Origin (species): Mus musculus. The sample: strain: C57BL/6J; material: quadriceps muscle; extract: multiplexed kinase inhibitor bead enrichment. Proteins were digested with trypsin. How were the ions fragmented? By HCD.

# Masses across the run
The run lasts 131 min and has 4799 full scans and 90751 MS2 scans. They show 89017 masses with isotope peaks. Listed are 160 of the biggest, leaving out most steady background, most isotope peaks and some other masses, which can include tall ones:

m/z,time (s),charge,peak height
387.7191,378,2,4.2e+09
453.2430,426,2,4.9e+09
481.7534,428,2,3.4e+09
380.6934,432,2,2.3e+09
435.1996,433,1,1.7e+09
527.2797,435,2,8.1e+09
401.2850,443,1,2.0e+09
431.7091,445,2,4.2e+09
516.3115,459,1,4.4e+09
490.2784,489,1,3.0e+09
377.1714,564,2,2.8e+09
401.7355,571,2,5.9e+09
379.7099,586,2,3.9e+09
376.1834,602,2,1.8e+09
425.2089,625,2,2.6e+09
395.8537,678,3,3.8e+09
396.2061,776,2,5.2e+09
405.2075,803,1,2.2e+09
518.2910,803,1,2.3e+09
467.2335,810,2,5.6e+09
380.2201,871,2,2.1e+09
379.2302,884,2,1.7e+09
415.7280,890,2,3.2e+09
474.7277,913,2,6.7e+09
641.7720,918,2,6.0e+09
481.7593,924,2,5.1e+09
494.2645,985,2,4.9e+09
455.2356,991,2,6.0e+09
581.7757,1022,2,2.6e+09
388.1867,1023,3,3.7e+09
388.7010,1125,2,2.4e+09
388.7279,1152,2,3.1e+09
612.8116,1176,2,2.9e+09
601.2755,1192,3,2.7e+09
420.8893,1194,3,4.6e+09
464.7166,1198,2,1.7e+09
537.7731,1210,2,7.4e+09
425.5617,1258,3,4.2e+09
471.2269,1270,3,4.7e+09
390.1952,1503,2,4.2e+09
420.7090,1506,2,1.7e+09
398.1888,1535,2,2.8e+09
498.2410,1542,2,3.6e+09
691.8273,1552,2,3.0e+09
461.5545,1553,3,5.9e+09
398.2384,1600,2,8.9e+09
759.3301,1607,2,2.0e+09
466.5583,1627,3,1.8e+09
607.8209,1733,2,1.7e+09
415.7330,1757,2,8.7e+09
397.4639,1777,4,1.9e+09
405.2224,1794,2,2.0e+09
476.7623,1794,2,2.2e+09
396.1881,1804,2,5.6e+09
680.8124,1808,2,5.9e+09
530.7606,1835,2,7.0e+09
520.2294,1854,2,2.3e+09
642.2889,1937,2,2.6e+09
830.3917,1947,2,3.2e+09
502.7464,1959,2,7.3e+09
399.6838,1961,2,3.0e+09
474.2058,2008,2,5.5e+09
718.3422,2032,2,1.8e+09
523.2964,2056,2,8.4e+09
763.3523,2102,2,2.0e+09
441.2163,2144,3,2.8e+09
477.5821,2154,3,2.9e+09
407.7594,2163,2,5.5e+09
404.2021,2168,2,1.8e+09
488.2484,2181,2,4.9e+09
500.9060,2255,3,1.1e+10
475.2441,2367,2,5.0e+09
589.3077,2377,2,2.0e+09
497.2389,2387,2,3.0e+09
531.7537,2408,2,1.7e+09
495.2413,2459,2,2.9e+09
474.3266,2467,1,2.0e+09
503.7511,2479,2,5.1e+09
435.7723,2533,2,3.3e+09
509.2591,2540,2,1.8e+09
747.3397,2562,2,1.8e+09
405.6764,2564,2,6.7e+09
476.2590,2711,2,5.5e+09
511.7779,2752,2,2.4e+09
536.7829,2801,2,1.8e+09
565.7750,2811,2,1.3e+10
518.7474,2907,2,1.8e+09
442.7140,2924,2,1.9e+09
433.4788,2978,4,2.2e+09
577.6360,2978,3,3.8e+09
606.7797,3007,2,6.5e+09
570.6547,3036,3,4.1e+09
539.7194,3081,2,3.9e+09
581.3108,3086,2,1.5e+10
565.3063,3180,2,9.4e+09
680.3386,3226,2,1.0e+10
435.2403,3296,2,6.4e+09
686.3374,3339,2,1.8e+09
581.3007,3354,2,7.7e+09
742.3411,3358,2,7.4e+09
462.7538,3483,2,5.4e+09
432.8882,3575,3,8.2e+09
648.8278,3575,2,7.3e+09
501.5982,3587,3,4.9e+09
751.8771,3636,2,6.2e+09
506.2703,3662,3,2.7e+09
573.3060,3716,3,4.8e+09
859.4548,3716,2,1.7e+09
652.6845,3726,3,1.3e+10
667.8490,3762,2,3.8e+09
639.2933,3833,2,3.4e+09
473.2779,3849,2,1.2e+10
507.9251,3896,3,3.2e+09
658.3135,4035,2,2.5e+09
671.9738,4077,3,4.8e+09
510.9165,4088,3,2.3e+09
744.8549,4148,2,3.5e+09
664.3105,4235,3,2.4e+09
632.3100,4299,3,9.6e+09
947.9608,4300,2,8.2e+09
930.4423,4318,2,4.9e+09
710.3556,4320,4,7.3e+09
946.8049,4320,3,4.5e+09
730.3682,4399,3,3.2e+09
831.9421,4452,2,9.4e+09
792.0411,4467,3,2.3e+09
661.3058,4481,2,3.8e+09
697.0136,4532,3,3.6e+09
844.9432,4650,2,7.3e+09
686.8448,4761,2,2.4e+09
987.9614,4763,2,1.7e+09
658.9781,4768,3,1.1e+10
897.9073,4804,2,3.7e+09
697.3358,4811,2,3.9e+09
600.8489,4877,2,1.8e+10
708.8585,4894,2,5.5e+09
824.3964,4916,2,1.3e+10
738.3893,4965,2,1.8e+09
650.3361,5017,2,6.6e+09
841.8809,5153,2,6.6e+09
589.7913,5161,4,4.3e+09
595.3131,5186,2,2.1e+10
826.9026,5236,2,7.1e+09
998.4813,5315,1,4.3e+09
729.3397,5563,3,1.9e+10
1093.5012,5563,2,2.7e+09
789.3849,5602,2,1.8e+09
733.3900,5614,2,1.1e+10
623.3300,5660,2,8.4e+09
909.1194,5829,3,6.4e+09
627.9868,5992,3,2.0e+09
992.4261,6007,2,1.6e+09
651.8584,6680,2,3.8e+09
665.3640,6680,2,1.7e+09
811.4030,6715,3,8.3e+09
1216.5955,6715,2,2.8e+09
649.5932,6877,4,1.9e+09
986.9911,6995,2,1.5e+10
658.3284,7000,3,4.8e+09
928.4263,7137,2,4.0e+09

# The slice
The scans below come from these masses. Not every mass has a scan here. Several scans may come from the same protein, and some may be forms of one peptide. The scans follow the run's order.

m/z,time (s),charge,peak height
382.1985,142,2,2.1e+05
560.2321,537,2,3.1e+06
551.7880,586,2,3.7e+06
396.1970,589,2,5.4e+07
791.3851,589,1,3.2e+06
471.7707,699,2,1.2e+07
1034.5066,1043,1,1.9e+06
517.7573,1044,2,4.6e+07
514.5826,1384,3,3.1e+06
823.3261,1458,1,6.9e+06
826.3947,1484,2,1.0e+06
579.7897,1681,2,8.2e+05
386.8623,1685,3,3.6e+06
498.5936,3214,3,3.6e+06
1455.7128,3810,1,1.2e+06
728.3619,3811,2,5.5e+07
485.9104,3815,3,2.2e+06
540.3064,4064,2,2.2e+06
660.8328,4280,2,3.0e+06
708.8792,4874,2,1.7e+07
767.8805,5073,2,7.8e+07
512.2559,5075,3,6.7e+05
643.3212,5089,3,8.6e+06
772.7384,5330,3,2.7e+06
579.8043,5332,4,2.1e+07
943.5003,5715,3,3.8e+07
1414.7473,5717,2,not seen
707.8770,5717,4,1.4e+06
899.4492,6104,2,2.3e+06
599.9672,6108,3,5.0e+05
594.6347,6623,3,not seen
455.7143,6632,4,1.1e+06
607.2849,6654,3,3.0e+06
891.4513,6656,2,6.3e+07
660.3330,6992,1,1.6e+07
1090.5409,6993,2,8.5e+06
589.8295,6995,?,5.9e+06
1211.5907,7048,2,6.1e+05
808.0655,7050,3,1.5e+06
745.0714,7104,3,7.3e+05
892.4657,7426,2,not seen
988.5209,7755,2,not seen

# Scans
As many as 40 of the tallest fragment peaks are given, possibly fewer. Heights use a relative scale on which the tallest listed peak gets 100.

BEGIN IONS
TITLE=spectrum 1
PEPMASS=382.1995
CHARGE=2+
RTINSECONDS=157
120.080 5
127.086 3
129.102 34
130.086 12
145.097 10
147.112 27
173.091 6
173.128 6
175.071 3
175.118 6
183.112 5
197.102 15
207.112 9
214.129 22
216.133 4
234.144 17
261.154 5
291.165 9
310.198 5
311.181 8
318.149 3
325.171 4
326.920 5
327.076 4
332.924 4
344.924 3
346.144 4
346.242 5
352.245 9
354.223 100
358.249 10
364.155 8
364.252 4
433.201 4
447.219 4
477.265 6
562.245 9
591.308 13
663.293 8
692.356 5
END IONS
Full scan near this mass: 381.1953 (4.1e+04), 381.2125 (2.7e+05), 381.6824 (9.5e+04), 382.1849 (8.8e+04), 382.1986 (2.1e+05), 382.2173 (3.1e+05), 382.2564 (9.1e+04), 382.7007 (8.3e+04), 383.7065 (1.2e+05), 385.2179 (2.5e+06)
Peak assignments: {"147.112": "y1", "234.144": "y2", "291.165": "y3", "477.265": "y5", "591.308": "y6", "692.356": "y7", "173.091": "b2", "129.102": "y1-H2O", "130.086": "y1-NH3", "216.133": "y2-H2O", "145.097": "a2"}
Suggested sequence: ATNSVGSK
Probability: 0.99
Source protein: Titin (Ttn, A2ASS6)

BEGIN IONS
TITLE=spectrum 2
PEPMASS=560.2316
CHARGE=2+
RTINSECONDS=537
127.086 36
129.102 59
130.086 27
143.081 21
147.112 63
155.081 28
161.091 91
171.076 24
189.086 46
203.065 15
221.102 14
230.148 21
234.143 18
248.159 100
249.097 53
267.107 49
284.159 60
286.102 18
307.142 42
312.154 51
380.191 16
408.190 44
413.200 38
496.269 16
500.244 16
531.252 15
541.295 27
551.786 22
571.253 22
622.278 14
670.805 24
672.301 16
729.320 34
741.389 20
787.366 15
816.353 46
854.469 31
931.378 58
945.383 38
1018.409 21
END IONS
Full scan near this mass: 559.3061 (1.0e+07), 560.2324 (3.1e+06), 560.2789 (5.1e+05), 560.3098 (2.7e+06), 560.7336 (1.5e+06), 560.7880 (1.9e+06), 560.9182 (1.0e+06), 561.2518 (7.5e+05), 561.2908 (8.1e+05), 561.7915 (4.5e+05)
Peak assignments: {"147.112": "y1", "307.142": "y2", "408.190": "y3", "571.253": "y4", "672.301": "y5", "729.320": "y6", "816.353": "y7", "931.378": "y8", "1018.409": "y9", "189.086": "b2", "129.102": "y1-H2O", "130.086": "y1-NH3", "171.076": "b2-H2O", "286.102": "b3-H2O", "161.091": "a2", "203.065": "internal SD"}
Suggested sequence: TSDSGTYTC(cam)K
Probability: 0.99
Source protein: Titin (Ttn, A2ASS6)

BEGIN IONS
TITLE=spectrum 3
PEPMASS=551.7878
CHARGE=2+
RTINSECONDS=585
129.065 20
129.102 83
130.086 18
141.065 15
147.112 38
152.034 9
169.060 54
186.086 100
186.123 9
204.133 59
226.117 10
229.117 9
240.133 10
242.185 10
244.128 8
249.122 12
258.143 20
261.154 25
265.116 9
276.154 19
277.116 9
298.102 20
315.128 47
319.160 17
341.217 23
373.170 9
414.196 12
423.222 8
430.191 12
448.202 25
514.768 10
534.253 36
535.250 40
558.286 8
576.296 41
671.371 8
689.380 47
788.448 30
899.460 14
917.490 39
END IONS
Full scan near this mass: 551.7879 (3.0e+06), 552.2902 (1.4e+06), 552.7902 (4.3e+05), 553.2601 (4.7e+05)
Peak assignments: {"147.112": "y1", "204.133": "y2", "319.160": "y3", "448.202": "y4", "576.296": "y5", "689.380": "y6", "788.448": "y7", "917.490": "y8", "186.086": "b2", "315.128": "b3", "414.196": "b4", "129.102": "y1-H2O", "130.086": "y1-NH3", "186.123": "y2-H2O", "430.191": "y4-H2O", "558.286": "y5-H2O", "671.371": "y6-H2O", "514.768": "y9-NH3²⁺", "169.060": "b2-NH3", "298.102": "b3-NH3", "229.117": "internal EV", "240.133": "internal KE-H2O", "242.185": "internal IK", "258.143": "internal KE", "373.170": "internal KED"}
Suggested sequence: GQEVIKEDGK
Probability: 0.99
Source protein: Titin (Ttn, A2ASS6)

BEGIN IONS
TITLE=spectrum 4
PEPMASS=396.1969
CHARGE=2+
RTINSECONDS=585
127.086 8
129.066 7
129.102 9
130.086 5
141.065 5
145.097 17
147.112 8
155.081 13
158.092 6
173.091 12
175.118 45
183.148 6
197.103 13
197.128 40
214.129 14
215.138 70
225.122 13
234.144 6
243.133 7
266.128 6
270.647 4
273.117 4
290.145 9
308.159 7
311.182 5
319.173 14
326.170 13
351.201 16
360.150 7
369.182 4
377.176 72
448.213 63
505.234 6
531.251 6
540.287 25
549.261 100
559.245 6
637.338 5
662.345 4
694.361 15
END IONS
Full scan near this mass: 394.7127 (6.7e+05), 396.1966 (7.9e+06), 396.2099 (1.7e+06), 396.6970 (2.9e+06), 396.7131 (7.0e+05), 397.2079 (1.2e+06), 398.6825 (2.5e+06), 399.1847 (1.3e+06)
Peak assignments: {"175.118": "y1", "290.145": "y2", "377.176": "y3", "448.213": "y4", "549.261": "y5", "662.345": "y6", "243.133": "b2", "158.092": "y1-NH3", "273.117": "y2-NH3", "360.150": "y3-NH3", "531.251": "y5-H2O", "266.128": "y5-H2O²⁺", "225.122": "b2-H2O", "326.170": "b3-H2O", "215.138": "a2", "145.097": "internal TA-CO", "155.081": "internal TA-H2O", "173.091": "internal TA"}
Suggested sequence: ELTASDR
Probability: 0.99
Source protein: Titin (Ttn, A2ASS6)

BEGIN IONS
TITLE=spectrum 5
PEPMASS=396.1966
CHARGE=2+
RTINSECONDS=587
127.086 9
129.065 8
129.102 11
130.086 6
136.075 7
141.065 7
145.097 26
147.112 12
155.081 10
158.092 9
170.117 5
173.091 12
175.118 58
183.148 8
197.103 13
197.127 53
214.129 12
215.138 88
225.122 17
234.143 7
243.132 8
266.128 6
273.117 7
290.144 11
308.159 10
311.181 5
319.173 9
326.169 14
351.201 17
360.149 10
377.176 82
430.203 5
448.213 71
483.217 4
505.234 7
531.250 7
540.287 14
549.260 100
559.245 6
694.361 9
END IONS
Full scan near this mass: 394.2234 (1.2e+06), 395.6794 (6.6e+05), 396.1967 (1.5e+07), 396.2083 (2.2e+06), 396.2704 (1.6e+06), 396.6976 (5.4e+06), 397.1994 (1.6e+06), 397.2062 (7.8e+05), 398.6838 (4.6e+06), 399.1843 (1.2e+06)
The same precursor as scan 4 and at about the same time. Shared peaks include that scan's b2, y1, y2, y3, y4 and y5.
Peak assignments: {"175.118": "y1", "290.144": "y2", "377.176": "y3", "448.213": "y4", "549.260": "y5", "243.132": "b2", "158.092": "y1-NH3", "273.117": "y2-NH3", "360.149": "y3-NH3", "430.203": "y4-H2O", "531.250": "y5-H2O", "266.128": "y5-H2O²⁺", "225.122": "b2-H2O", "326.169": "b3-H2O", "215.138": "a2", "145.097": "internal TA-CO", "155.081": "internal TA-H2O", "173.091": "internal TA"}
Suggested sequence: ELTASDR
Probability: 0.99
Source protein: Titin (Ttn, A2ASS6)

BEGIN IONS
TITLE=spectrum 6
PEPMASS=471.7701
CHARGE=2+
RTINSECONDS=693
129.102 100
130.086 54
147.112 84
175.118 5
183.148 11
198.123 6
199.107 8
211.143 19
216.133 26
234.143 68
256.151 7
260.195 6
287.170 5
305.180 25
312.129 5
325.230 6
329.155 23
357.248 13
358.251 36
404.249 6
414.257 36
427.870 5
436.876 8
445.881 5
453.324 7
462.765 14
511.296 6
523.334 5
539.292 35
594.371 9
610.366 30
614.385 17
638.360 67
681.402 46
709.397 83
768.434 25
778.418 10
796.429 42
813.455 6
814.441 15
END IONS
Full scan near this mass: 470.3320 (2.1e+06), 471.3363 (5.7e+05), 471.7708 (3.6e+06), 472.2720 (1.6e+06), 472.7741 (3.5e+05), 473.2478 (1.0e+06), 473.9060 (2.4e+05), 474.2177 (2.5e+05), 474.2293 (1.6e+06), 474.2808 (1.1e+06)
Peak assignments: {"147.112": "y1", "234.143": "y2", "305.180": "y3", "404.249": "y4", "614.385": "y6", "414.257": "y8²⁺", "329.155": "b3", "539.292": "b5", "638.360": "b6", "709.397": "b7", "796.429": "b8", "129.102": "y1-H2O", "130.086": "y1-NH3", "216.133": "y2-H2O", "287.170": "y3-H2O", "312.129": "b3-NH3", "778.418": "b8-H2O", "511.296": "a5", "610.366": "a6", "681.402": "a7", "768.434": "a8", "462.765": "parent-H2O²⁺", "183.148": "internal PL-CO", "211.143": "internal PL"}
Suggested sequence: DGRPLVASK
Probability: 0.99
Source protein: Titin (Ttn, A2ASS6)

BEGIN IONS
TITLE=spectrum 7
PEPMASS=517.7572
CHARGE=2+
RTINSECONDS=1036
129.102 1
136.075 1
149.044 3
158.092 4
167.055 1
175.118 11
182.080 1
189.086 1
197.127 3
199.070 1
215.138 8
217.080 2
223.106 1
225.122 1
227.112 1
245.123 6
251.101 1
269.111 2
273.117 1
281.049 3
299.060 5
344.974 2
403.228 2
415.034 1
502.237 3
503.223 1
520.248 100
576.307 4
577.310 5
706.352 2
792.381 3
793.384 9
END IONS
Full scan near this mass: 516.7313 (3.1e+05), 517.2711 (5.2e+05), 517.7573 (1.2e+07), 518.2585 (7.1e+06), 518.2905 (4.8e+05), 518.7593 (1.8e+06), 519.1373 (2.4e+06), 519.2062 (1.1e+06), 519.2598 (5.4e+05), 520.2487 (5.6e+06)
Peak assignments: {"175.118": "y1", "576.307": "y5", "792.381": "y7", "158.092": "y1-NH3", "225.122": "b2-H2O", "215.138": "a2"}
Suggested sequence: ELSESNTVR
Probability: 0.90
Source protein: Titin (Ttn, A2ASS6)

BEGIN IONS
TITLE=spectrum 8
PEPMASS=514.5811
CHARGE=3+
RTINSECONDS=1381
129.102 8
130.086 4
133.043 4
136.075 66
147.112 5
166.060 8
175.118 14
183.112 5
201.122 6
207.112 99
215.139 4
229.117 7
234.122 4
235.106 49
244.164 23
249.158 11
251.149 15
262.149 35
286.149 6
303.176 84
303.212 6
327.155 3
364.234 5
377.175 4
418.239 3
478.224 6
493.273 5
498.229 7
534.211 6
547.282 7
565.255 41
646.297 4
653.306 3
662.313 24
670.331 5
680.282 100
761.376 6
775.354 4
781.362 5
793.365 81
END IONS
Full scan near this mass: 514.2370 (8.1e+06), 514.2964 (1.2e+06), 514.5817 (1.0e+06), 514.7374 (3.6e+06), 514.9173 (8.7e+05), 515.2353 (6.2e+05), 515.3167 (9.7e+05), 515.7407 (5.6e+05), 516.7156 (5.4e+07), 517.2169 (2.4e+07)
Peak assignments: {"147.112": "y1", "303.212": "y2", "418.239": "y3", "547.282": "y4", "662.313": "y5", "761.376": "y6", "646.297": "y10²⁺", "251.149": "b2", "364.234": "b3", "493.273": "b4", "653.306": "b5", "327.155": "b5²⁺", "781.362": "b6", "498.229": "b8²⁺", "129.102": "y1-H2O", "130.086": "y1-NH3", "133.043": "imm. C(cam)"}
Suggested sequence: IHLEC(cam)QVDEDRK
Probability: 0.90
Source protein: Titin (Ttn, A2ASS6)
Likely co-fragmented peptide: AYIDSTDSR, charge 2, m/z 514.24; its peaks: y1 175.118, b2 235.106, y2 262.149, y3 377.175, y4 478.224, y5 565.255, y6 680.282, y7 793.365

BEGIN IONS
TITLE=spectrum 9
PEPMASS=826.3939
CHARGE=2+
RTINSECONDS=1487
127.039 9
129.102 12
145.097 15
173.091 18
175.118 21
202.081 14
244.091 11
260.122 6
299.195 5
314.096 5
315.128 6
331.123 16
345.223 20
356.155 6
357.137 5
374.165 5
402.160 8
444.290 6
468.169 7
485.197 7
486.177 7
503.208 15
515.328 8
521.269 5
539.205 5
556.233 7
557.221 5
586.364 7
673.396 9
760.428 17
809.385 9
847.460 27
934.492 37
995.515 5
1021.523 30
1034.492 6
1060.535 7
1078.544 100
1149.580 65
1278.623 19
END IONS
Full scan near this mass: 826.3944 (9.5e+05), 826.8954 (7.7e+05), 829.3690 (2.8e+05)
Peak assignments: {"175.118": "y1", "345.223": "y3", "444.290": "y4", "515.328": "y5", "586.364": "y6", "673.396": "y7", "760.428": "y8", "847.460": "y9", "934.492": "y10", "1021.523": "y11", "1078.544": "y12", "1149.580": "y13", "1278.623": "y14", "173.091": "b2", "260.122": "b3", "374.165": "b4", "503.208": "b5", "1060.535": "y12-H2O", "356.155": "b4-H2O", "357.137": "b4-NH3", "485.197": "b5-H2O", "486.177": "b5-NH3", "556.233": "b6-H2O", "557.221": "b6-NH3", "145.097": "a2", "202.081": "internal SN", "244.091": "internal NE", "315.128": "internal NEA", "331.123": "internal SNE", "402.160": "internal ASNE"}
Suggested sequence: TASNEAGSSSSSAAVAVR
Probability: 0.99
Source protein: Titin (Ttn, A2ASS6)

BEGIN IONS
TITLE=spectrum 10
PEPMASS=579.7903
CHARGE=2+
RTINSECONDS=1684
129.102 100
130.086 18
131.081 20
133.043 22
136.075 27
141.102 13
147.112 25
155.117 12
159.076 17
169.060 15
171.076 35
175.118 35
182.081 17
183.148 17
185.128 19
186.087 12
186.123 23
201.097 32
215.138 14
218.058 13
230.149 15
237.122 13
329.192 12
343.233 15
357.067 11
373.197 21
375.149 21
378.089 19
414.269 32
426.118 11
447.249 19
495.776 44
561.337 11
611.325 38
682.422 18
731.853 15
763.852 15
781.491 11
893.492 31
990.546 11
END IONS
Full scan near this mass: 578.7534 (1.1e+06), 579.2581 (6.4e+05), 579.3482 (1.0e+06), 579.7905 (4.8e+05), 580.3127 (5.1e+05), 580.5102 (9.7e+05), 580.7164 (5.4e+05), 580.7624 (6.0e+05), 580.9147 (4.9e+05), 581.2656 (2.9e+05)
Peak assignments: {"147.112": "y1", "682.422": "y6", "781.491": "y7", "218.058": "b2", "378.089": "b3", "129.102": "y1-H2O", "130.086": "y1-NH3", "133.043": "a1"}
Suggested sequence: C(cam)GC(cam)VATHLLK
Probability: 0.90
Source protein: Titin (Ttn, A2ASS6)

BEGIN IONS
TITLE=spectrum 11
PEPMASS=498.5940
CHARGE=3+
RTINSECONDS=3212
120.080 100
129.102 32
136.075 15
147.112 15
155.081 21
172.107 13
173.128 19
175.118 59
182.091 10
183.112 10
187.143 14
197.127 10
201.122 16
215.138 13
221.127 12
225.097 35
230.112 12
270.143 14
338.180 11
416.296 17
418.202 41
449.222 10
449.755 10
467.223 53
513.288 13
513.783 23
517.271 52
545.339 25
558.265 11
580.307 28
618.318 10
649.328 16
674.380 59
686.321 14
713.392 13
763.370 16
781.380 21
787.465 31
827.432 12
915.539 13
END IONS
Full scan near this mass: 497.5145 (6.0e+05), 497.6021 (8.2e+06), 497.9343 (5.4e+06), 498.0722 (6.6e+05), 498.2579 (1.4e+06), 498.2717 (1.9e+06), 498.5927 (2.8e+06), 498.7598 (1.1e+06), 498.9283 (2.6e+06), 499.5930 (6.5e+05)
Peak assignments: {"175.118": "y1", "418.202": "y3", "517.271": "y4", "713.392": "y6", "827.432": "y7", "225.097": "b2", "338.180": "b3", "467.223": "b4", "580.307": "b5", "781.380": "b7", "649.328": "b6-H2O", "763.370": "b7-H2O"}
Suggested sequence: HSLELSNLT(-h2o)VQDR
Probability: 0.50
Source protein: Titin (Ttn, A2ASS6), if the peptide is right

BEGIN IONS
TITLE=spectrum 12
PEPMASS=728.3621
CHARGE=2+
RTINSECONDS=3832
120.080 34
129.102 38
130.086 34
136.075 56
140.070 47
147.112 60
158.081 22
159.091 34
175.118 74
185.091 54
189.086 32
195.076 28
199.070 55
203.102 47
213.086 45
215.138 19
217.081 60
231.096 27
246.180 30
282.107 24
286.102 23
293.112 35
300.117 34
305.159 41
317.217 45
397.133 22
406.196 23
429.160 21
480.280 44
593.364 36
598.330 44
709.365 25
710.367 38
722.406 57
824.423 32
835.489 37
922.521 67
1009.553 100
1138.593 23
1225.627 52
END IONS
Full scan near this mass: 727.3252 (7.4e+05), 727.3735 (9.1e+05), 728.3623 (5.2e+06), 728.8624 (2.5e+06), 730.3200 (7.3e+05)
Peak assignments: {"147.112": "y1", "246.180": "y2", "317.217": "y3", "480.280": "y4", "593.364": "y5", "722.406": "y6", "835.489": "y7", "922.521": "y8", "1009.553": "y9", "1138.593": "y10", "1225.627": "y11", "231.096": "b2", "129.102": "y1-H2O", "130.086": "y1-NH3", "213.086": "b2-H2O", "300.117": "b3-H2O", "429.160": "b4-H2O", "203.102": "a2", "189.086": "internal TS", "199.070": "internal SE-H2O", "217.081": "internal SE", "406.196": "internal ELY", "136.075": "imm. Y"}
Suggested sequence: ETSESSLELYAVK
Probability: 0.99
Source protein: Titin (Ttn, A2ASS6)

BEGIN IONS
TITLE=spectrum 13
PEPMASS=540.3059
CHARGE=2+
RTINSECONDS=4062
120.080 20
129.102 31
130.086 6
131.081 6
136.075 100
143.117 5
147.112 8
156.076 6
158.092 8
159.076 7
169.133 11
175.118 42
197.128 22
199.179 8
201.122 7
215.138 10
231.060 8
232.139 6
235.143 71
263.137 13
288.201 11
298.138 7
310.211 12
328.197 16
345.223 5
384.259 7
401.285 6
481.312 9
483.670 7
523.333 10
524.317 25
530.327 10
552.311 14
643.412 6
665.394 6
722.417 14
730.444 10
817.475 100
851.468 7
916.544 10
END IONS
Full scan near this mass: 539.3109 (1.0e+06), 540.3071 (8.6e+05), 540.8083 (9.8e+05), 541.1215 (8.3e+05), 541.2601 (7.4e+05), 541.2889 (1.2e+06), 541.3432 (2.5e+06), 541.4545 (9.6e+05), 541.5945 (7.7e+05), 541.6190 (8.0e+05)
Peak assignments: {"175.118": "y1", "288.201": "y2", "401.285": "y3", "530.327": "y4", "643.412": "y5", "730.444": "y6", "817.475": "y7", "916.544": "y8", "263.137": "b2", "158.092": "y1-NH3", "384.259": "y3-NH3", "235.143": "a2", "201.122": "internal SL", "136.075": "imm. Y"}
Suggested sequence: YVSSLEILR
Probability: 0.99
Source protein: Titin (Ttn, A2ASS6)

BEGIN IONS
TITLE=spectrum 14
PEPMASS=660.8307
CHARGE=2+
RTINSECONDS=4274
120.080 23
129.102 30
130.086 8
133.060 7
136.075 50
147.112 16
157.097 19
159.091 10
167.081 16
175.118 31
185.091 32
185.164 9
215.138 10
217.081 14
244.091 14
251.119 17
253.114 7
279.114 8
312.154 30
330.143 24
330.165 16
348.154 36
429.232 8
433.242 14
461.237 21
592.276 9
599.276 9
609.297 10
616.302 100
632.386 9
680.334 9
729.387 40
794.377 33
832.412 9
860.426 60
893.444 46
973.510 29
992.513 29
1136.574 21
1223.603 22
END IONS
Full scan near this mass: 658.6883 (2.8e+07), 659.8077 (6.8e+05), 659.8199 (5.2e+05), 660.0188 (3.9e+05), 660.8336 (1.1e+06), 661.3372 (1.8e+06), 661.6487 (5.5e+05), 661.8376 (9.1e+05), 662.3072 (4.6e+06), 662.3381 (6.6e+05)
Peak assignments: {"175.118": "y1", "616.302": "y6", "729.387": "y7", "860.426": "y8", "973.510": "y9", "1136.574": "y10", "1223.603": "y11", "185.091": "b2", "348.154": "b3", "461.237": "b4", "592.276": "b5", "599.276": "y6-NH3", "167.081": "b2-H2O", "330.143": "b3-H2O", "157.097": "a2", "433.242": "a4", "217.081": "internal ES", "136.075": "imm. Y"}
Suggested sequence: PSYLMLPGESAR
Probability: 0.99
Source protein: Titin (Ttn, A2ASS6)

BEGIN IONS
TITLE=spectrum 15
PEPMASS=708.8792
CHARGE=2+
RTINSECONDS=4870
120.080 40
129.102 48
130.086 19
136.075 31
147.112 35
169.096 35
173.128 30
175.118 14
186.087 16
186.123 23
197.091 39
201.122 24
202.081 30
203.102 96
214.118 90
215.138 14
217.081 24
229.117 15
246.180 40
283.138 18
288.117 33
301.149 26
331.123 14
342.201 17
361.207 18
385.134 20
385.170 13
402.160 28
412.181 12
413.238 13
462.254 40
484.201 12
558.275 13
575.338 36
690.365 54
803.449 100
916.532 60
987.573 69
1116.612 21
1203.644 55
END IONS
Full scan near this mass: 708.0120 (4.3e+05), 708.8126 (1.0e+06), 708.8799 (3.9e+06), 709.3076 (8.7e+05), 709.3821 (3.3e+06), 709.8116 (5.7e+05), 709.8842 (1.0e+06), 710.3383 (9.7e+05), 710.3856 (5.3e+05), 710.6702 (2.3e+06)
Peak assignments: {"147.112": "y1", "246.180": "y2", "361.207": "y3", "462.254": "y4", "575.338": "y5", "690.365": "y6", "803.449": "y7", "916.532": "y8", "987.573": "y9", "1116.612": "y10", "1203.644": "y11", "214.118": "b2", "301.149": "b3", "129.102": "y1-H2O", "130.086": "y1-NH3", "197.091": "b2-NH3", "283.138": "b3-H2O", "412.181": "b4-H2O", "484.201": "b5-NH3", "186.123": "a2", "201.122": "internal LD-CO", "202.081": "internal NS", "215.138": "internal IT", "217.081": "internal SE", "229.117": "internal LD", "288.117": "internal SEA", "331.123": "internal NSE", "342.201": "internal ILD", "402.160": "internal NSEA", "413.238": "internal AILD"}
Suggested sequence: VNSEAILDITDVK
Probability: 0.99
Source protein: Titin (Ttn, A2ASS6)

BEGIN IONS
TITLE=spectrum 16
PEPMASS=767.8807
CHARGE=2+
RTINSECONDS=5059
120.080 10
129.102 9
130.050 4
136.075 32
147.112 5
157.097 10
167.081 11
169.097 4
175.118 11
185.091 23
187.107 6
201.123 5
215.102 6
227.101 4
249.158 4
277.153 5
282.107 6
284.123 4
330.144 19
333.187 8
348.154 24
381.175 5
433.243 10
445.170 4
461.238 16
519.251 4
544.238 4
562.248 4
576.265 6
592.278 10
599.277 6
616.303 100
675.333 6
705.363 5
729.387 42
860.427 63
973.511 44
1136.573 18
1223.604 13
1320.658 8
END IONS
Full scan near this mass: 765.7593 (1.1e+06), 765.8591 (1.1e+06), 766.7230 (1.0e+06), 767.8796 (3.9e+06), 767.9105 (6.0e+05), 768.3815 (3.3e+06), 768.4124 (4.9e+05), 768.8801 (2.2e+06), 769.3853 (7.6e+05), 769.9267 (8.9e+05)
Compared with scan 14, this peptide measures about 214.10 Da heavier. Shared peaks include that scan's y1, y6, y7, y8, y9, y10 and y11. Moved by the same mass: that scan's b3 to 562.248 (b5 here), b4 to 675.333 (b6 here).
Peak assignments: {"175.118": "y1", "333.187": "y3", "519.251": "y5", "616.303": "y6", "729.387": "y7", "860.427": "y8", "973.511": "y9", "1136.573": "y10", "1223.604": "y11", "1320.658": "y12", "215.102": "b2", "562.248": "b5", "675.333": "b6", "599.277": "y6-NH3", "381.175": "b4-H2O", "544.238": "b5-H2O", "187.107": "a2", "157.097": "internal PS-CO", "167.081": "internal PS-H2O", "185.091": "internal PS", "249.158": "internal YL-CO", "277.153": "internal YL", "284.123": "internal PGE", "330.144": "internal PSY-H2O", "348.154": "internal PSY", "461.238": "internal PSYL", "592.278": "internal PSYLM", "705.363": "internal PSYLML", "136.075": "imm. Y"}
Suggested sequence: VDPSYLMLPGESAR
Probability: 0.99
Source protein: Titin (Ttn, A2ASS6)

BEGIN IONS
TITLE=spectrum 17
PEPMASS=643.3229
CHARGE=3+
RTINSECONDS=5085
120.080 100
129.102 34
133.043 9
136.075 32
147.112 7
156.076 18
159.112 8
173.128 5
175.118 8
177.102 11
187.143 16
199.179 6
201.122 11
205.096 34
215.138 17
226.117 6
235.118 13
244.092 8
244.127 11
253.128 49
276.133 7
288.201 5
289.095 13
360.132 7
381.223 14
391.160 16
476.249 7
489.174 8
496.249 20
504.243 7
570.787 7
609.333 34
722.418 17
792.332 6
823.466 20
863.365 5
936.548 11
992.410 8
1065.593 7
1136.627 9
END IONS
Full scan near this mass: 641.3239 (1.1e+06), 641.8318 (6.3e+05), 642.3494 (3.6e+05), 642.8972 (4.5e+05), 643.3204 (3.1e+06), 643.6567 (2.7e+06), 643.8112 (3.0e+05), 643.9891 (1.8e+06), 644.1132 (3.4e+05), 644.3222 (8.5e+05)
Peak assignments: {"156.076": "y1", "253.128": "y2", "381.223": "y3", "496.249": "y4", "609.333": "y5", "722.418": "y6", "823.466": "y7", "936.548": "y8", "1065.593": "y9", "1136.627": "y10", "205.096": "b2", "276.133": "b3", "391.160": "b4", "504.243": "b5", "792.332": "b7", "863.365": "b8", "992.410": "b9", "235.118": "y2-H2O", "177.102": "a2", "476.249": "a5", "187.143": "internal LT-CO", "215.138": "internal LT", "244.092": "internal GAD", "244.127": "internal DK", "289.095": "internal C(cam)Q", "360.132": "internal C(cam)QA", "489.174": "internal C(cam)QAE", "120.080": "imm. F", "133.043": "imm. C(cam)"}
Suggested sequence: FGADIC(cam)QAELTIIDKPH
Probability: 0.99
Source protein: Titin (Ttn, A2ASS6)

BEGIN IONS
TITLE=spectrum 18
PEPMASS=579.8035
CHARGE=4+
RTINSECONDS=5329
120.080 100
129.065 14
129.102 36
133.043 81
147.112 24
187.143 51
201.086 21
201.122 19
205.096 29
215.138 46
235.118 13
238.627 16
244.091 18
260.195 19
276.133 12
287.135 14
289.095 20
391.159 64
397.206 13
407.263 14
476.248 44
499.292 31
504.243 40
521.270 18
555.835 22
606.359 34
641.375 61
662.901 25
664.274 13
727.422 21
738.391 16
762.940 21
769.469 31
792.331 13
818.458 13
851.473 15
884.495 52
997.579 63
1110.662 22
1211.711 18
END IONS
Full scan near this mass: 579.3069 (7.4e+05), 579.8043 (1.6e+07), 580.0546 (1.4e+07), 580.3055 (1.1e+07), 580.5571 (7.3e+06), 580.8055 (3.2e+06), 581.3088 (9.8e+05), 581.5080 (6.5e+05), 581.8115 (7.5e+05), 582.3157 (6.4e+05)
Compared with scan 17, the neutral mass is about 388.24 Da heavier. Recurring here: that scan's b2, b3, b4, b5 and b7. Moved by the same mass: that scan's y2 to 641.375 (y5 here), y3 to 769.469 (y6 here), y4 to 884.495 (y7 here), y5 to 997.579 (y8 here), y6 to 1110.662 (y9 here).
Peak assignments: {"147.112": "y1", "260.195": "y2", "407.263": "y3", "641.375": "y5", "769.469": "y6", "884.495": "y7", "997.579": "y8", "499.292": "y8²⁺", "1110.662": "y9", "555.835": "y9²⁺", "1211.711": "y10", "606.359": "y10²⁺", "662.901": "y11²⁺", "727.422": "y12²⁺", "762.940": "y13²⁺", "205.096": "b2", "276.133": "b3", "391.159": "b4", "504.243": "b5", "664.274": "b6", "792.331": "b7", "129.102": "y1-H2O", "818.458": "y14-NH3²⁺", "476.248": "a5", "129.065": "internal GA", "187.143": "internal LT-CO", "201.086": "internal AE", "215.138": "internal LT", "235.118": "internal PH", "244.091": "internal GAD", "289.095": "internal C(cam)Q", "120.080": "imm. F", "133.043": "imm. C(cam)"}
Suggested sequence: FGADIC(cam)QAELTIIDKPHFIK
Probability: 0.99
Source protein: Titin (Ttn, A2ASS6)

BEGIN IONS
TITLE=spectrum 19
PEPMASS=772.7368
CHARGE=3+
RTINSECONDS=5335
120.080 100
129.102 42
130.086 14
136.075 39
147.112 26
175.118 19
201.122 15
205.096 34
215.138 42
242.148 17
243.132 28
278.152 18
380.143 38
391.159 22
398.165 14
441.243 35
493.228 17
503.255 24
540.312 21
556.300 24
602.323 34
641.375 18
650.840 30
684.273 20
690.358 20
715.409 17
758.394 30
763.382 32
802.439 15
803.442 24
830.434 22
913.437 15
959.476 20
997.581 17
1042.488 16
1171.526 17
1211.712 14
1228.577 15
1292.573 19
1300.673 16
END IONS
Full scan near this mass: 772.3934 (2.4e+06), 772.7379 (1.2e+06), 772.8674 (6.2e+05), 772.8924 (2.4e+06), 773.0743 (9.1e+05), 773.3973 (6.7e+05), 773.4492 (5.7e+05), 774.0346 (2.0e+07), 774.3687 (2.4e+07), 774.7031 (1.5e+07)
The same neutral mass as scan 18, in a different charge state and at about the same time. The peaks in common include that scan's b2, b4, y1, y5, y8 and y10.
Peak assignments: {"147.112": "y1", "641.375": "y5", "997.581": "y8", "1211.712": "y10", "205.096": "b2", "391.159": "b4", "129.102": "y1-H2O", "130.086": "y1-NH3", "120.080": "imm. F"}
Suggested sequence: FGADIC(cam)QAELTIIDKPHFIK
Probability: 0.90
Source protein: Titin (Ttn, A2ASS6)

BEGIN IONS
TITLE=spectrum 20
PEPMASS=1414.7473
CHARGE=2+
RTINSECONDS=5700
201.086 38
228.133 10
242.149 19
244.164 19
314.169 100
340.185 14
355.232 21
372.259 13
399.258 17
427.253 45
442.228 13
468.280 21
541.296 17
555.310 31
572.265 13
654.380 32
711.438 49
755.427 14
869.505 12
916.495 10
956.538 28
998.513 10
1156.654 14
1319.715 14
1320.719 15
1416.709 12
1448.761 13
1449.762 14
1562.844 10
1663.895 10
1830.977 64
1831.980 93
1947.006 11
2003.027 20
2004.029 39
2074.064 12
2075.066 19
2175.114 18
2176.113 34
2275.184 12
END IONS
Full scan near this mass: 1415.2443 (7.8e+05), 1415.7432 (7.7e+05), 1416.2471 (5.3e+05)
Peak assignments: {"244.164": "y2", "372.259": "y3", "711.438": "y6", "869.505": "y8", "956.538": "y9", "1156.654": "y11", "1319.715": "y12", "1448.761": "y13", "1830.977": "y17", "2003.027": "y19", "2074.064": "y20", "2175.114": "y21", "201.086": "b2", "314.169": "b3", "427.253": "b4", "555.310": "b5", "654.380": "b6", "755.427": "b7", "998.513": "b10", "355.232": "y3-NH3", "399.258": "a4", "228.133": "internal QV", "242.149": "internal IQ", "340.185": "internal PEL", "468.280": "internal PELK", "1320.719": "y12 isotope", "1449.762": "y13 isotope", "1831.980": "y17 isotope", "2004.029": "y19 isotope", "2075.066": "y20 isotope", "2176.113": "y21 isotope"}
Suggested sequence: AELIQVTAGDPATLEYTVSGTPELKPK
Probability: 0.99
Source protein: Titin (Ttn, A2ASS6)

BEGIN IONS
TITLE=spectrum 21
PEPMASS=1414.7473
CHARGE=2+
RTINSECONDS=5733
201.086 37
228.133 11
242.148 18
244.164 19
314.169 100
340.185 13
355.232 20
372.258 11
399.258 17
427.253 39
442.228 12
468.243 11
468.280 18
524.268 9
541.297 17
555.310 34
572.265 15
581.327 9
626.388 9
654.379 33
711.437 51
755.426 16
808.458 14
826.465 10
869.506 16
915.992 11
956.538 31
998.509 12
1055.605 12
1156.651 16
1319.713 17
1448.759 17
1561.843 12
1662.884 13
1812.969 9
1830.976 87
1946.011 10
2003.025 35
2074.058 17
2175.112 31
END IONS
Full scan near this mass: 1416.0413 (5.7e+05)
The same precursor as scan 20. Recurring here: that scan's y9, y11, y12, y13, y17, y19, y20 and y21.
Peak assignments: {"244.164": "y2", "372.258": "y3", "711.437": "y6", "869.506": "y8", "956.538": "y9", "1055.605": "y10", "1156.651": "y11", "1319.713": "y12", "1448.759": "y13", "1561.843": "y14", "1662.884": "y15", "1830.976": "y17", "915.992": "y17²⁺", "1946.011": "y18", "2003.025": "y19", "2074.058": "y20", "2175.112": "y21", "201.086": "b2", "314.169": "b3", "427.253": "b4", "555.310": "b5", "654.379": "b6", "755.426": "b7", "826.465": "b8", "998.509": "b10", "355.232": "y3-NH3", "1812.969": "y17-H2O", "808.458": "b8-H2O", "399.258": "a4", "626.388": "a6", "228.133": "internal QV", "242.148": "internal IQ", "340.185": "internal PEL", "468.280": "internal PELK"}
Suggested sequence: AELIQVTAGDPATLEYTVSGTPELKPK
Probability: 0.99
Source protein: Titin (Ttn, A2ASS6)

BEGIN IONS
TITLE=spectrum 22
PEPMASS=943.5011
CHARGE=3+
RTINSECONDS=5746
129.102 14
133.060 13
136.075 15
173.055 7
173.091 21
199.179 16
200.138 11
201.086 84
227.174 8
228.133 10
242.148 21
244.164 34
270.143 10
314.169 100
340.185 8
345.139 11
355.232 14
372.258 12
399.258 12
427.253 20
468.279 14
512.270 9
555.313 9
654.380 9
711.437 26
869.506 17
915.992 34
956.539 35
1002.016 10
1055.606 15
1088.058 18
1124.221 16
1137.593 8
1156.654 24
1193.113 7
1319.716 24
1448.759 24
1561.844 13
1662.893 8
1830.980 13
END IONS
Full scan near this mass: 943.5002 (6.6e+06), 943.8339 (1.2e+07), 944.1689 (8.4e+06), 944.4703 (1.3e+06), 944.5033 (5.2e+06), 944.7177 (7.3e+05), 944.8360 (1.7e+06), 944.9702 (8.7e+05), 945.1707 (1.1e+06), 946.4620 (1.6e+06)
The same neutral mass as scan 20, at another charge. The peaks in common include scan 20's y3, y6, y8, y9, y11, y12, y13 and y17.
Peak assignments: {"244.164": "y2", "372.258": "y3", "711.437": "y6", "869.506": "y8", "956.539": "y9", "1055.606": "y10", "1156.654": "y11", "1319.716": "y12", "1448.759": "y13", "1561.844": "y14", "1662.893": "y15", "1830.980": "y17", "915.992": "y17²⁺", "1002.016": "y19²⁺", "1088.058": "y21²⁺", "1137.593": "y22²⁺", "201.086": "b2", "314.169": "b3", "427.253": "b4", "555.313": "b5", "654.380": "b6", "129.102": "y1-H2O", "355.232": "y3-NH3", "1193.113": "y23-NH3²⁺", "173.091": "a2", "399.258": "a4", "173.055": "internal GD", "199.179": "internal LI-CO", "200.138": "internal QV-CO", "227.174": "internal LI", "228.133": "internal QV", "242.148": "internal IQ", "270.143": "internal PAT", "340.185": "internal PEL", "345.139": "internal TAGD", "468.279": "internal PELK", "512.270": "internal PATLE", "136.075": "imm. Y"}
Suggested sequence: AELIQVTAGDPATLEYTVSGTPELKPK
Probability: 0.99
Source protein: Titin (Ttn, A2ASS6)

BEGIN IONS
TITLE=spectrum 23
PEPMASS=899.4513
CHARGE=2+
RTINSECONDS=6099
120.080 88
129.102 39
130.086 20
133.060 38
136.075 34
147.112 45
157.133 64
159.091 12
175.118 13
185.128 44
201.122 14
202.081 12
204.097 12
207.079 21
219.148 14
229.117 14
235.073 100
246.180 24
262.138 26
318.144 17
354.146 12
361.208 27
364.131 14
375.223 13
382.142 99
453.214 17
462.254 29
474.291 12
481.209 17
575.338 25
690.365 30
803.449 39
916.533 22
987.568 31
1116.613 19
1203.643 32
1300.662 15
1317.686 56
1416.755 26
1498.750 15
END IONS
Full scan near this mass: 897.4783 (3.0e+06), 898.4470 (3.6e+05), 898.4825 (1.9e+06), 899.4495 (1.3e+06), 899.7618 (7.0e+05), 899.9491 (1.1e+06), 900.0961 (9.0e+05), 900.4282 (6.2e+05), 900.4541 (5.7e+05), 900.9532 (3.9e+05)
Against scan 15, the neutral mass is about 381.14 Da heavier. Shared peaks include scan 15's y4, y5, y6, y7, y8, y9, y10 and y11.
Peak assignments: {"147.112": "y1", "246.180": "y2", "361.208": "y3", "462.254": "y4", "575.338": "y5", "690.365": "y6", "803.449": "y7", "916.533": "y8", "987.568": "y9", "1116.613": "y10", "1203.643": "y11", "1317.686": "y12", "1416.755": "y13", "235.073": "b2", "382.142": "b3", "481.209": "b4", "129.102": "y1-H2O", "130.086": "y1-NH3", "1300.662": "y12-NH3", "318.144": "b3-CH4SO", "364.131": "b3-H2O", "207.079": "a2", "354.146": "a3", "453.214": "a4", "157.133": "internal AI-CO", "185.128": "internal AI", "201.122": "internal LD-CO", "202.081": "internal NS", "229.117": "internal LD", "120.080": "imm. F"}
Suggested sequence: M(ox)SFVNSEAILDITDVK
Probability: 0.99
Source protein: Titin (Ttn, A2ASS6)

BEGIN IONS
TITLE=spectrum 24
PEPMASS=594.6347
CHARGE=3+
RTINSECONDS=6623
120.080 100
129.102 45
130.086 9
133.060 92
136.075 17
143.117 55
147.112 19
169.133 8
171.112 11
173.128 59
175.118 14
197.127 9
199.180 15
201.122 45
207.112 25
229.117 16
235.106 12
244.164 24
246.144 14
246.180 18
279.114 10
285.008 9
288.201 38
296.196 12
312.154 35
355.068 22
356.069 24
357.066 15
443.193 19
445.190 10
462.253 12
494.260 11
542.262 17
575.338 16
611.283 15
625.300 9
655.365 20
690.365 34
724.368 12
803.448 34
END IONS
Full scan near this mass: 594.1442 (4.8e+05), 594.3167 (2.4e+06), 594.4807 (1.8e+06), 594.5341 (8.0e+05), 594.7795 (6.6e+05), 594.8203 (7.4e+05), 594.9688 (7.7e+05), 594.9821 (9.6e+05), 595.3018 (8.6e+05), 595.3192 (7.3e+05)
Against scan 23, the neutral mass is about 16.01 Da lighter. Shared peaks include scan 23's y1, y2, y4, y5, y6 and y7.
Peak assignments: {"147.112": "y1", "246.180": "y2", "462.253": "y4", "575.338": "y5", "690.365": "y6", "803.448": "y7", "129.102": "y1-H2O", "130.086": "y1-NH3", "445.190": "internal DITD", "120.080": "imm. F"}
Suggested sequence: MSFVNSEAILDITDVK
Probability: 0.90
Source protein: Titin (Ttn, A2ASS6)

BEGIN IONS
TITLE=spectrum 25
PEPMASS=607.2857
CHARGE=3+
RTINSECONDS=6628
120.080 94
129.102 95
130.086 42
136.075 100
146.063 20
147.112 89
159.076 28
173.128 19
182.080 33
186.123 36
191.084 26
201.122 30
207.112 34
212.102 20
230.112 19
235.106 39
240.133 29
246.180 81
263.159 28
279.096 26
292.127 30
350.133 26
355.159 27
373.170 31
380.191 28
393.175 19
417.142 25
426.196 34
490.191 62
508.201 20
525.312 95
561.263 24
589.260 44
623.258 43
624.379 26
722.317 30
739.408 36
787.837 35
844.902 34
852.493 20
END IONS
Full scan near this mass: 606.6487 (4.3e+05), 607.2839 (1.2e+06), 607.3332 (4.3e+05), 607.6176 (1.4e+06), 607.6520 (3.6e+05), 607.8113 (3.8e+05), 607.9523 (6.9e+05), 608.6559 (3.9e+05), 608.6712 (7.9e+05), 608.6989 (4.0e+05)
Peak assignments: {"147.112": "y1", "246.180": "y2", "844.902": "y15²⁺", "129.102": "y1-H2O", "130.086": "y1-NH3", "191.084": "a2", "120.080": "imm. F"}
Suggested sequence: MSFVNSEAILDITDVK, carrying a calcium ion in place of two protons (+37.947 Da) at an undetermined site
Probability: 0.40
Source protein: Titin (Ttn, A2ASS6), if the peptide is right

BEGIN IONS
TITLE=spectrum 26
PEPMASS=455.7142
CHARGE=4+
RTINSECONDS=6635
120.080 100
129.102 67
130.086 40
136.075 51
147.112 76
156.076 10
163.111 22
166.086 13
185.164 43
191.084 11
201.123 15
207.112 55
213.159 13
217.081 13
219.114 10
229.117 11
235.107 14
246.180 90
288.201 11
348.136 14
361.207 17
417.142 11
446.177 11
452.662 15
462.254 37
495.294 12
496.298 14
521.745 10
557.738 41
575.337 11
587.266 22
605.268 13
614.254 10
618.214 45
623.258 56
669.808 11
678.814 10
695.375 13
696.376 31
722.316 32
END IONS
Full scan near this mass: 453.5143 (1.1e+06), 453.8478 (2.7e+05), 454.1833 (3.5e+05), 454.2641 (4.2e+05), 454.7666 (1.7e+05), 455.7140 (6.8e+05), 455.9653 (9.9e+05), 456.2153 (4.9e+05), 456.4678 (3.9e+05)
Peak assignments: {"147.112": "y1", "246.180": "y2", "361.207": "y3", "462.254": "y4", "575.337": "y5", "129.102": "y1-H2O", "130.086": "y1-NH3", "669.808": "y12-NH3²⁺", "348.136": "b3-H2O", "191.084": "a2", "120.080": "imm. F"}
Suggested sequence: MSFVNSEAILDITDVK plus a calcium ion in place of two protons (+37.947 Da), site not determined
Probability: 0.40
Source protein: Titin (Ttn, A2ASS6), if the peptide is right

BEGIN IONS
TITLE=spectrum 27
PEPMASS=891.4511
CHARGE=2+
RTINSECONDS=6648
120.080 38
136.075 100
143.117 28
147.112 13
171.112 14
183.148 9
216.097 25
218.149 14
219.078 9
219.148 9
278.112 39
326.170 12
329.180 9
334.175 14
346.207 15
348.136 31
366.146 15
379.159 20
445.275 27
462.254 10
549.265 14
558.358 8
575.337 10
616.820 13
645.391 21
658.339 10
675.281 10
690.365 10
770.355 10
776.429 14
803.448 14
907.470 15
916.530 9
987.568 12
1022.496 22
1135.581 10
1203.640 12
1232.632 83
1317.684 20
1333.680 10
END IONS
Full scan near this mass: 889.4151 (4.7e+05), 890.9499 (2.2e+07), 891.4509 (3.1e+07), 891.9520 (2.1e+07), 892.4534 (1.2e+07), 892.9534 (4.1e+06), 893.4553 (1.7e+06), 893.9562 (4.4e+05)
The same neutral mass as scan 24, in a different charge state and at about the same time. The peaks in common include scan 24's y1, y4, y5, y6 and y7.
Peak assignments: {"147.112": "y1", "462.254": "y4", "575.337": "y5", "690.365": "y6", "803.448": "y7", "916.530": "y8", "987.568": "y9", "1203.640": "y11", "1317.684": "y12", "219.078": "b2", "366.146": "b3", "348.136": "b3-H2O", "120.080": "imm. F"}
Suggested sequence: MSFVNSEAILDITDVK
Probability: 0.99
Source protein: Titin (Ttn, A2ASS6)
Likely co-fragmented peptide: GIYNTPLDMMSIVQAK, charge 2, m/z 890.95; its peaks: b2 171.112, y2 218.149, b3 334.175, y3 346.207, y4 445.275, b5 549.265, y5 558.358, y6 645.391, y7 776.429, y8 907.470, y9 1022.496, y10 1135.581, y11 1232.632, y12 1333.680

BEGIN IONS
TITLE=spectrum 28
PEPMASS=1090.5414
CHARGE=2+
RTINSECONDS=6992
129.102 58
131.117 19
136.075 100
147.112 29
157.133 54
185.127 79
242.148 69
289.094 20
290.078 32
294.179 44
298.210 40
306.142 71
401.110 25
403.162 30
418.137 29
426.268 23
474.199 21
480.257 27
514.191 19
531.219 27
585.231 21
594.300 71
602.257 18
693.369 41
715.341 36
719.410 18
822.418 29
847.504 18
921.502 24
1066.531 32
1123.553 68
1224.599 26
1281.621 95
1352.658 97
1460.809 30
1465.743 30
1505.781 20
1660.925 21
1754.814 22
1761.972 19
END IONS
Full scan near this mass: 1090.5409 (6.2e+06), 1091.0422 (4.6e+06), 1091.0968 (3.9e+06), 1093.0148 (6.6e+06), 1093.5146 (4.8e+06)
Peak assignments: {"147.112": "y1", "294.179": "y2", "480.257": "y3", "594.300": "y4", "693.369": "y5", "822.418": "y6", "1066.531": "y8", "1123.553": "y9", "1224.599": "y10", "1281.621": "y11", "1352.658": "y12", "1465.743": "y13", "1754.814": "y15", "185.127": "b2", "298.210": "b3", "426.268": "b4", "715.341": "b6", "129.102": "y1-H2O", "157.133": "a2", "242.148": "internal LQ", "289.094": "internal QC(cam)", "290.078": "internal C(cam)E", "403.162": "internal C(cam)EI", "418.137": "internal QC(cam)E", "474.199": "internal C(cam)EIA", "531.219": "internal LQC(cam)E"}
Suggested sequence: ALLQC(cam)EIAGTGPFEVNWFK
Probability: 0.99
Source protein: Titin (Ttn, A2ASS6)

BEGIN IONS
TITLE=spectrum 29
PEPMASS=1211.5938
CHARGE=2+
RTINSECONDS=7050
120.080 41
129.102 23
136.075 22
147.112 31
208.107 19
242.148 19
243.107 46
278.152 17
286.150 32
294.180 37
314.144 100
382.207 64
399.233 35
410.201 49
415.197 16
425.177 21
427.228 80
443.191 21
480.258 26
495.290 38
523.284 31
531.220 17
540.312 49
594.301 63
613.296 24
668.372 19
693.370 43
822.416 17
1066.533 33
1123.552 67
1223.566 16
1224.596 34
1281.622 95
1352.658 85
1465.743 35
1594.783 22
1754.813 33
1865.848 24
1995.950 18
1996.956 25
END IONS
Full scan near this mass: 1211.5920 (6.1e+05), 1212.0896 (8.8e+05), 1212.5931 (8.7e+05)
Against scan 28, this peptide measures about 242.10 Da heavier. Shared peaks include that scan's y6, y8, y9, y10, y11, y12, y13 and y15. Shifted by that mass: scan 28's b2 to 427.228 (b5 here), b3 to 540.312 (b6 here), b4 to 668.372 (b7 here).
Peak assignments: {"147.112": "y1", "294.180": "y2", "480.258": "y3", "594.301": "y4", "693.370": "y5", "822.416": "y6", "1066.533": "y8", "1123.552": "y9", "1224.596": "y10", "1281.622": "y11", "1352.658": "y12", "1465.743": "y13", "1594.783": "y14", "1754.813": "y15", "1995.950": "y17", "243.107": "b3", "314.144": "b4", "427.228": "b5", "540.312": "b6", "668.372": "b7", "129.102": "y1-H2O", "1865.848": "y16-NH3", "410.201": "b5-NH3", "523.284": "b6-NH3", "286.150": "a4", "399.233": "a5", "242.148": "internal LQ", "531.220": "internal LQC(cam)E", "120.080": "imm. F", "1996.956": "y17 isotope"}
Suggested sequence: GANALLQC(cam)EIAGTGPFEVNWFK
Probability: 0.99
Source protein: Titin (Ttn, A2ASS6)

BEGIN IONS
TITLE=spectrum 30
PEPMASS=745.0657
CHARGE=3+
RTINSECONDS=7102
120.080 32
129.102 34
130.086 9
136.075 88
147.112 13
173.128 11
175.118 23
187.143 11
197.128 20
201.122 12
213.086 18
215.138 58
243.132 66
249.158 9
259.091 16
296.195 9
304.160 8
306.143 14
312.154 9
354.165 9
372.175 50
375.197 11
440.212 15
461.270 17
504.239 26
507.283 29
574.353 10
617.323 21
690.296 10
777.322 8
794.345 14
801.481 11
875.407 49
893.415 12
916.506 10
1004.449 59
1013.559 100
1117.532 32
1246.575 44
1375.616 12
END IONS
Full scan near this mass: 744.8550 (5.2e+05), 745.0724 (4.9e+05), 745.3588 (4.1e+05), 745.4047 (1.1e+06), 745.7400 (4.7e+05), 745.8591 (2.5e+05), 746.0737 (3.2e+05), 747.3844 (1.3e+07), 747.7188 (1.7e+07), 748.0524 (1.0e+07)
Peak assignments: {"147.112": "y1", "461.270": "y5", "574.353": "y6", "801.481": "y8", "916.506": "y9", "1013.559": "y10", "507.283": "y10²⁺", "794.345": "b8", "893.415": "b9", "129.102": "y1-H2O", "130.086": "y1-NH3", "777.322": "b8-NH3", "875.407": "b9-H2O", "312.154": "internal PDV", "440.212": "internal PDVQ", "120.080": "imm. F"}
Suggested sequence: MSFSNGVAVLTIPDVQISLGGK
Probability: 0.90
Source protein: Titin (Ttn, A2ASS6)
Likely co-fragmented peptide: IEELEEEIEAER, charge 2, m/z 744.85; its peaks: y1 175.118, b2 243.132, y2 304.160, b3 372.175, y3 375.197, y4 504.239, y5 617.323, y8 1004.449, y9 1117.532, y10 1246.575, y11 1375.616

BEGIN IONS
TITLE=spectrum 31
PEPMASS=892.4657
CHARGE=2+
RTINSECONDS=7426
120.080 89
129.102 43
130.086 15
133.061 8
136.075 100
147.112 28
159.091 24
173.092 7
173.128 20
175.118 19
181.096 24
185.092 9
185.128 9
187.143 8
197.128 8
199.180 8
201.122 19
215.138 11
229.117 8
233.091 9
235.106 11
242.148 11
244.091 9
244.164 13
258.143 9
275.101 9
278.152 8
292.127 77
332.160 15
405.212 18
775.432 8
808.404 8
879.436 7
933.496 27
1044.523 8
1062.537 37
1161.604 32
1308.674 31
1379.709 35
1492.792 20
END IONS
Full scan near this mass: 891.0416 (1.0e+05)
Peak assignments: {"175.118": "y1", "775.432": "y7", "933.496": "y9", "1062.537": "y10", "1161.604": "y11", "1308.674": "y12", "1379.709": "y13", "1492.792": "y14", "292.127": "b2", "405.212": "b3", "1044.523": "y10-H2O", "275.101": "b2-NH3", "173.092": "internal TA", "173.128": "internal SL-CO", "185.128": "internal IA", "201.122": "internal SL", "229.117": "internal VE", "242.148": "internal QI", "120.080": "imm. F", "136.075": "imm. Y"}
Suggested sequence: YQIAFVEGTASLEISR
Probability: 0.99
Source protein: Titin (Ttn, A2ASS6)

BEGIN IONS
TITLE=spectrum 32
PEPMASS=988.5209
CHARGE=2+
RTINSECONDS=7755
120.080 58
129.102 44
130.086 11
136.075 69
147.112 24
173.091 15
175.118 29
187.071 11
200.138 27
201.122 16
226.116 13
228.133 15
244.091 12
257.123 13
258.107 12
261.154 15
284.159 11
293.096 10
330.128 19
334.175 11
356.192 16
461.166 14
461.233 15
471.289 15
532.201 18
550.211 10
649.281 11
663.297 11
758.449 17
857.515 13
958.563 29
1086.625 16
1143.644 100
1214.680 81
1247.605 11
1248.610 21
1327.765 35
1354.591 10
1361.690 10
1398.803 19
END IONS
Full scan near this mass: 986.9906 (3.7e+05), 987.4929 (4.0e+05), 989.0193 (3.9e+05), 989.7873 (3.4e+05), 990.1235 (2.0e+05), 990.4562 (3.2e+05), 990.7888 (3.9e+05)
Peak assignments: {"175.118": "y1", "758.449": "y7", "857.515": "y8", "958.563": "y9", "1086.625": "y10", "1143.644": "y11", "1214.680": "y12", "1327.765": "y13", "1398.803": "y14", "330.128": "b3", "649.281": "b6", "173.091": "internal TA", "201.122": "internal TV", "257.123": "internal AGQ", "120.080": "imm. F"}
Suggested sequence: VDDFTALAGQTVTLQAAVR
Probability: 0.99
Source protein: Titin (Ttn, A2ASS6)
Likely co-fragmented peptide: NLQQEISDLTEQIAEGGK, charge 2, m/z 986.99; its peaks: y1 147.112, b2 228.133, y3 261.154, b3 356.192, y5 461.233, y12 1247.605

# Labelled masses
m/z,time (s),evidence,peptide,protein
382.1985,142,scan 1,ATNSVGSK,Ttn
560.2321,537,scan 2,TSDSGTYTC(cam)K,Ttn
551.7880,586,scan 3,GQEVIKEDGK,Ttn
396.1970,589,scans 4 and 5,ELTASDR,Ttn
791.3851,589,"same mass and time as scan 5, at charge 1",ELTASDR,Ttn
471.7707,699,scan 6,DGRPLVASK,Ttn
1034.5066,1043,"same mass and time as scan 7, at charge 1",ELSESNTVR,Ttn
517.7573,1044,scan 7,ELSESNTVR,Ttn
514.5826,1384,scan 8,IHLEC(cam)QVDEDRK,Ttn
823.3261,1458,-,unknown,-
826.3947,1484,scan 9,TASNEAGSSSSSAAVAVR,Ttn
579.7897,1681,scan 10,C(cam)GC(cam)VATHLLK,Ttn
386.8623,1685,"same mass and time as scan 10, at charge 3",C(cam)GC(cam)VATHLLK,Ttn
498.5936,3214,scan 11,HSLELSNLT(-h2o)VQDR (uncertain),"Ttn, if the peptide is right"
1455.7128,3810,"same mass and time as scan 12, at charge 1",ETSESSLELYAVK,Ttn
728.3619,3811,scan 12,ETSESSLELYAVK,Ttn
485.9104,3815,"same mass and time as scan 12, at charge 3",ETSESSLELYAVK,Ttn
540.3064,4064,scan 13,YVSSLEILR,Ttn
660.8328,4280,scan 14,PSYLMLPGESAR,Ttn
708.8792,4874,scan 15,VNSEAILDITDVK,Ttn
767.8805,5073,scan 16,VDPSYLMLPGESAR,Ttn
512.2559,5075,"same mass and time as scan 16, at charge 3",VDPSYLMLPGESAR,Ttn
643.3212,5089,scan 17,FGADIC(cam)QAELTIIDKPH,Ttn
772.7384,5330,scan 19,FGADIC(cam)QAELTIIDKPHFIK,Ttn
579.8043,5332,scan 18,FGADIC(cam)QAELTIIDKPHFIK,Ttn
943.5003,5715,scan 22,AELIQVTAGDPATLEYTVSGTPELKPK,Ttn
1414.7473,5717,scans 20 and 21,AELIQVTAGDPATLEYTVSGTPELKPK,Ttn
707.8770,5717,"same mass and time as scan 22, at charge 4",AELIQVTAGDPATLEYTVSGTPELKPK,Ttn
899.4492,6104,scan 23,M(ox)SFVNSEAILDITDVK,Ttn
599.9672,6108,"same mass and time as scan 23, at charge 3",M(ox)SFVNSEAILDITDVK,Ttn
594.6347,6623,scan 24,MSFVNSEAILDITDVK,Ttn
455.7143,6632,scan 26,MSFVNSEAILDITDVK + a calcium ion in place of two protons (+37.947 Da) (site open) (only a guess),"Ttn, if the peptide is right"
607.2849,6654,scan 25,MSFVNSEAILDITDVK with a calcium ion in place of two protons (+37.947 Da); the site is not settled (only a guess),"Ttn, if the peptide is right"
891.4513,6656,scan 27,MSFVNSEAILDITDVK,Ttn
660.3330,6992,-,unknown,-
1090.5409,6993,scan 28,ALLQC(cam)EIAGTGPFEVNWFK,Ttn
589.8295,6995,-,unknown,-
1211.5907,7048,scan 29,GANALLQC(cam)EIAGTGPFEVNWFK,Ttn
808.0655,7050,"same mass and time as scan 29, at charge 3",GANALLQC(cam)EIAGTGPFEVNWFK,Ttn
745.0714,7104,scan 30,MSFSNGVAVLTIPDVQISLGGK,Ttn
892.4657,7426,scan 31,YQIAFVEGTASLEISR,Ttn
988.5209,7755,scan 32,VDDFTALAGQTVTLQAAVR,Ttn

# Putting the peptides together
- Scans 1, 2, 3, 4, 5, 6, 7, 8, 9, 10, 12, 13, 14, 15, 16, 17, 18, 19, 20, 21, 22, 23, 24, 27, 28, 29, 30, 31 and 32: 23 peptides of Titin (Ttn, A2ASS6). These scans cover residues 4397-4405, 4517-4536, 4549-4560, 4605-4622, 4631-4644, 4665-4689, 4733-4754, 4800-4809, 4818-4836, 4848-4857, 4860-4881, 4911-4937, 4941-4949, 5040-5062, 5075-5082 and 5145-5167 of its 35213 residues. Scans 11, 25 and 26 may belong here too.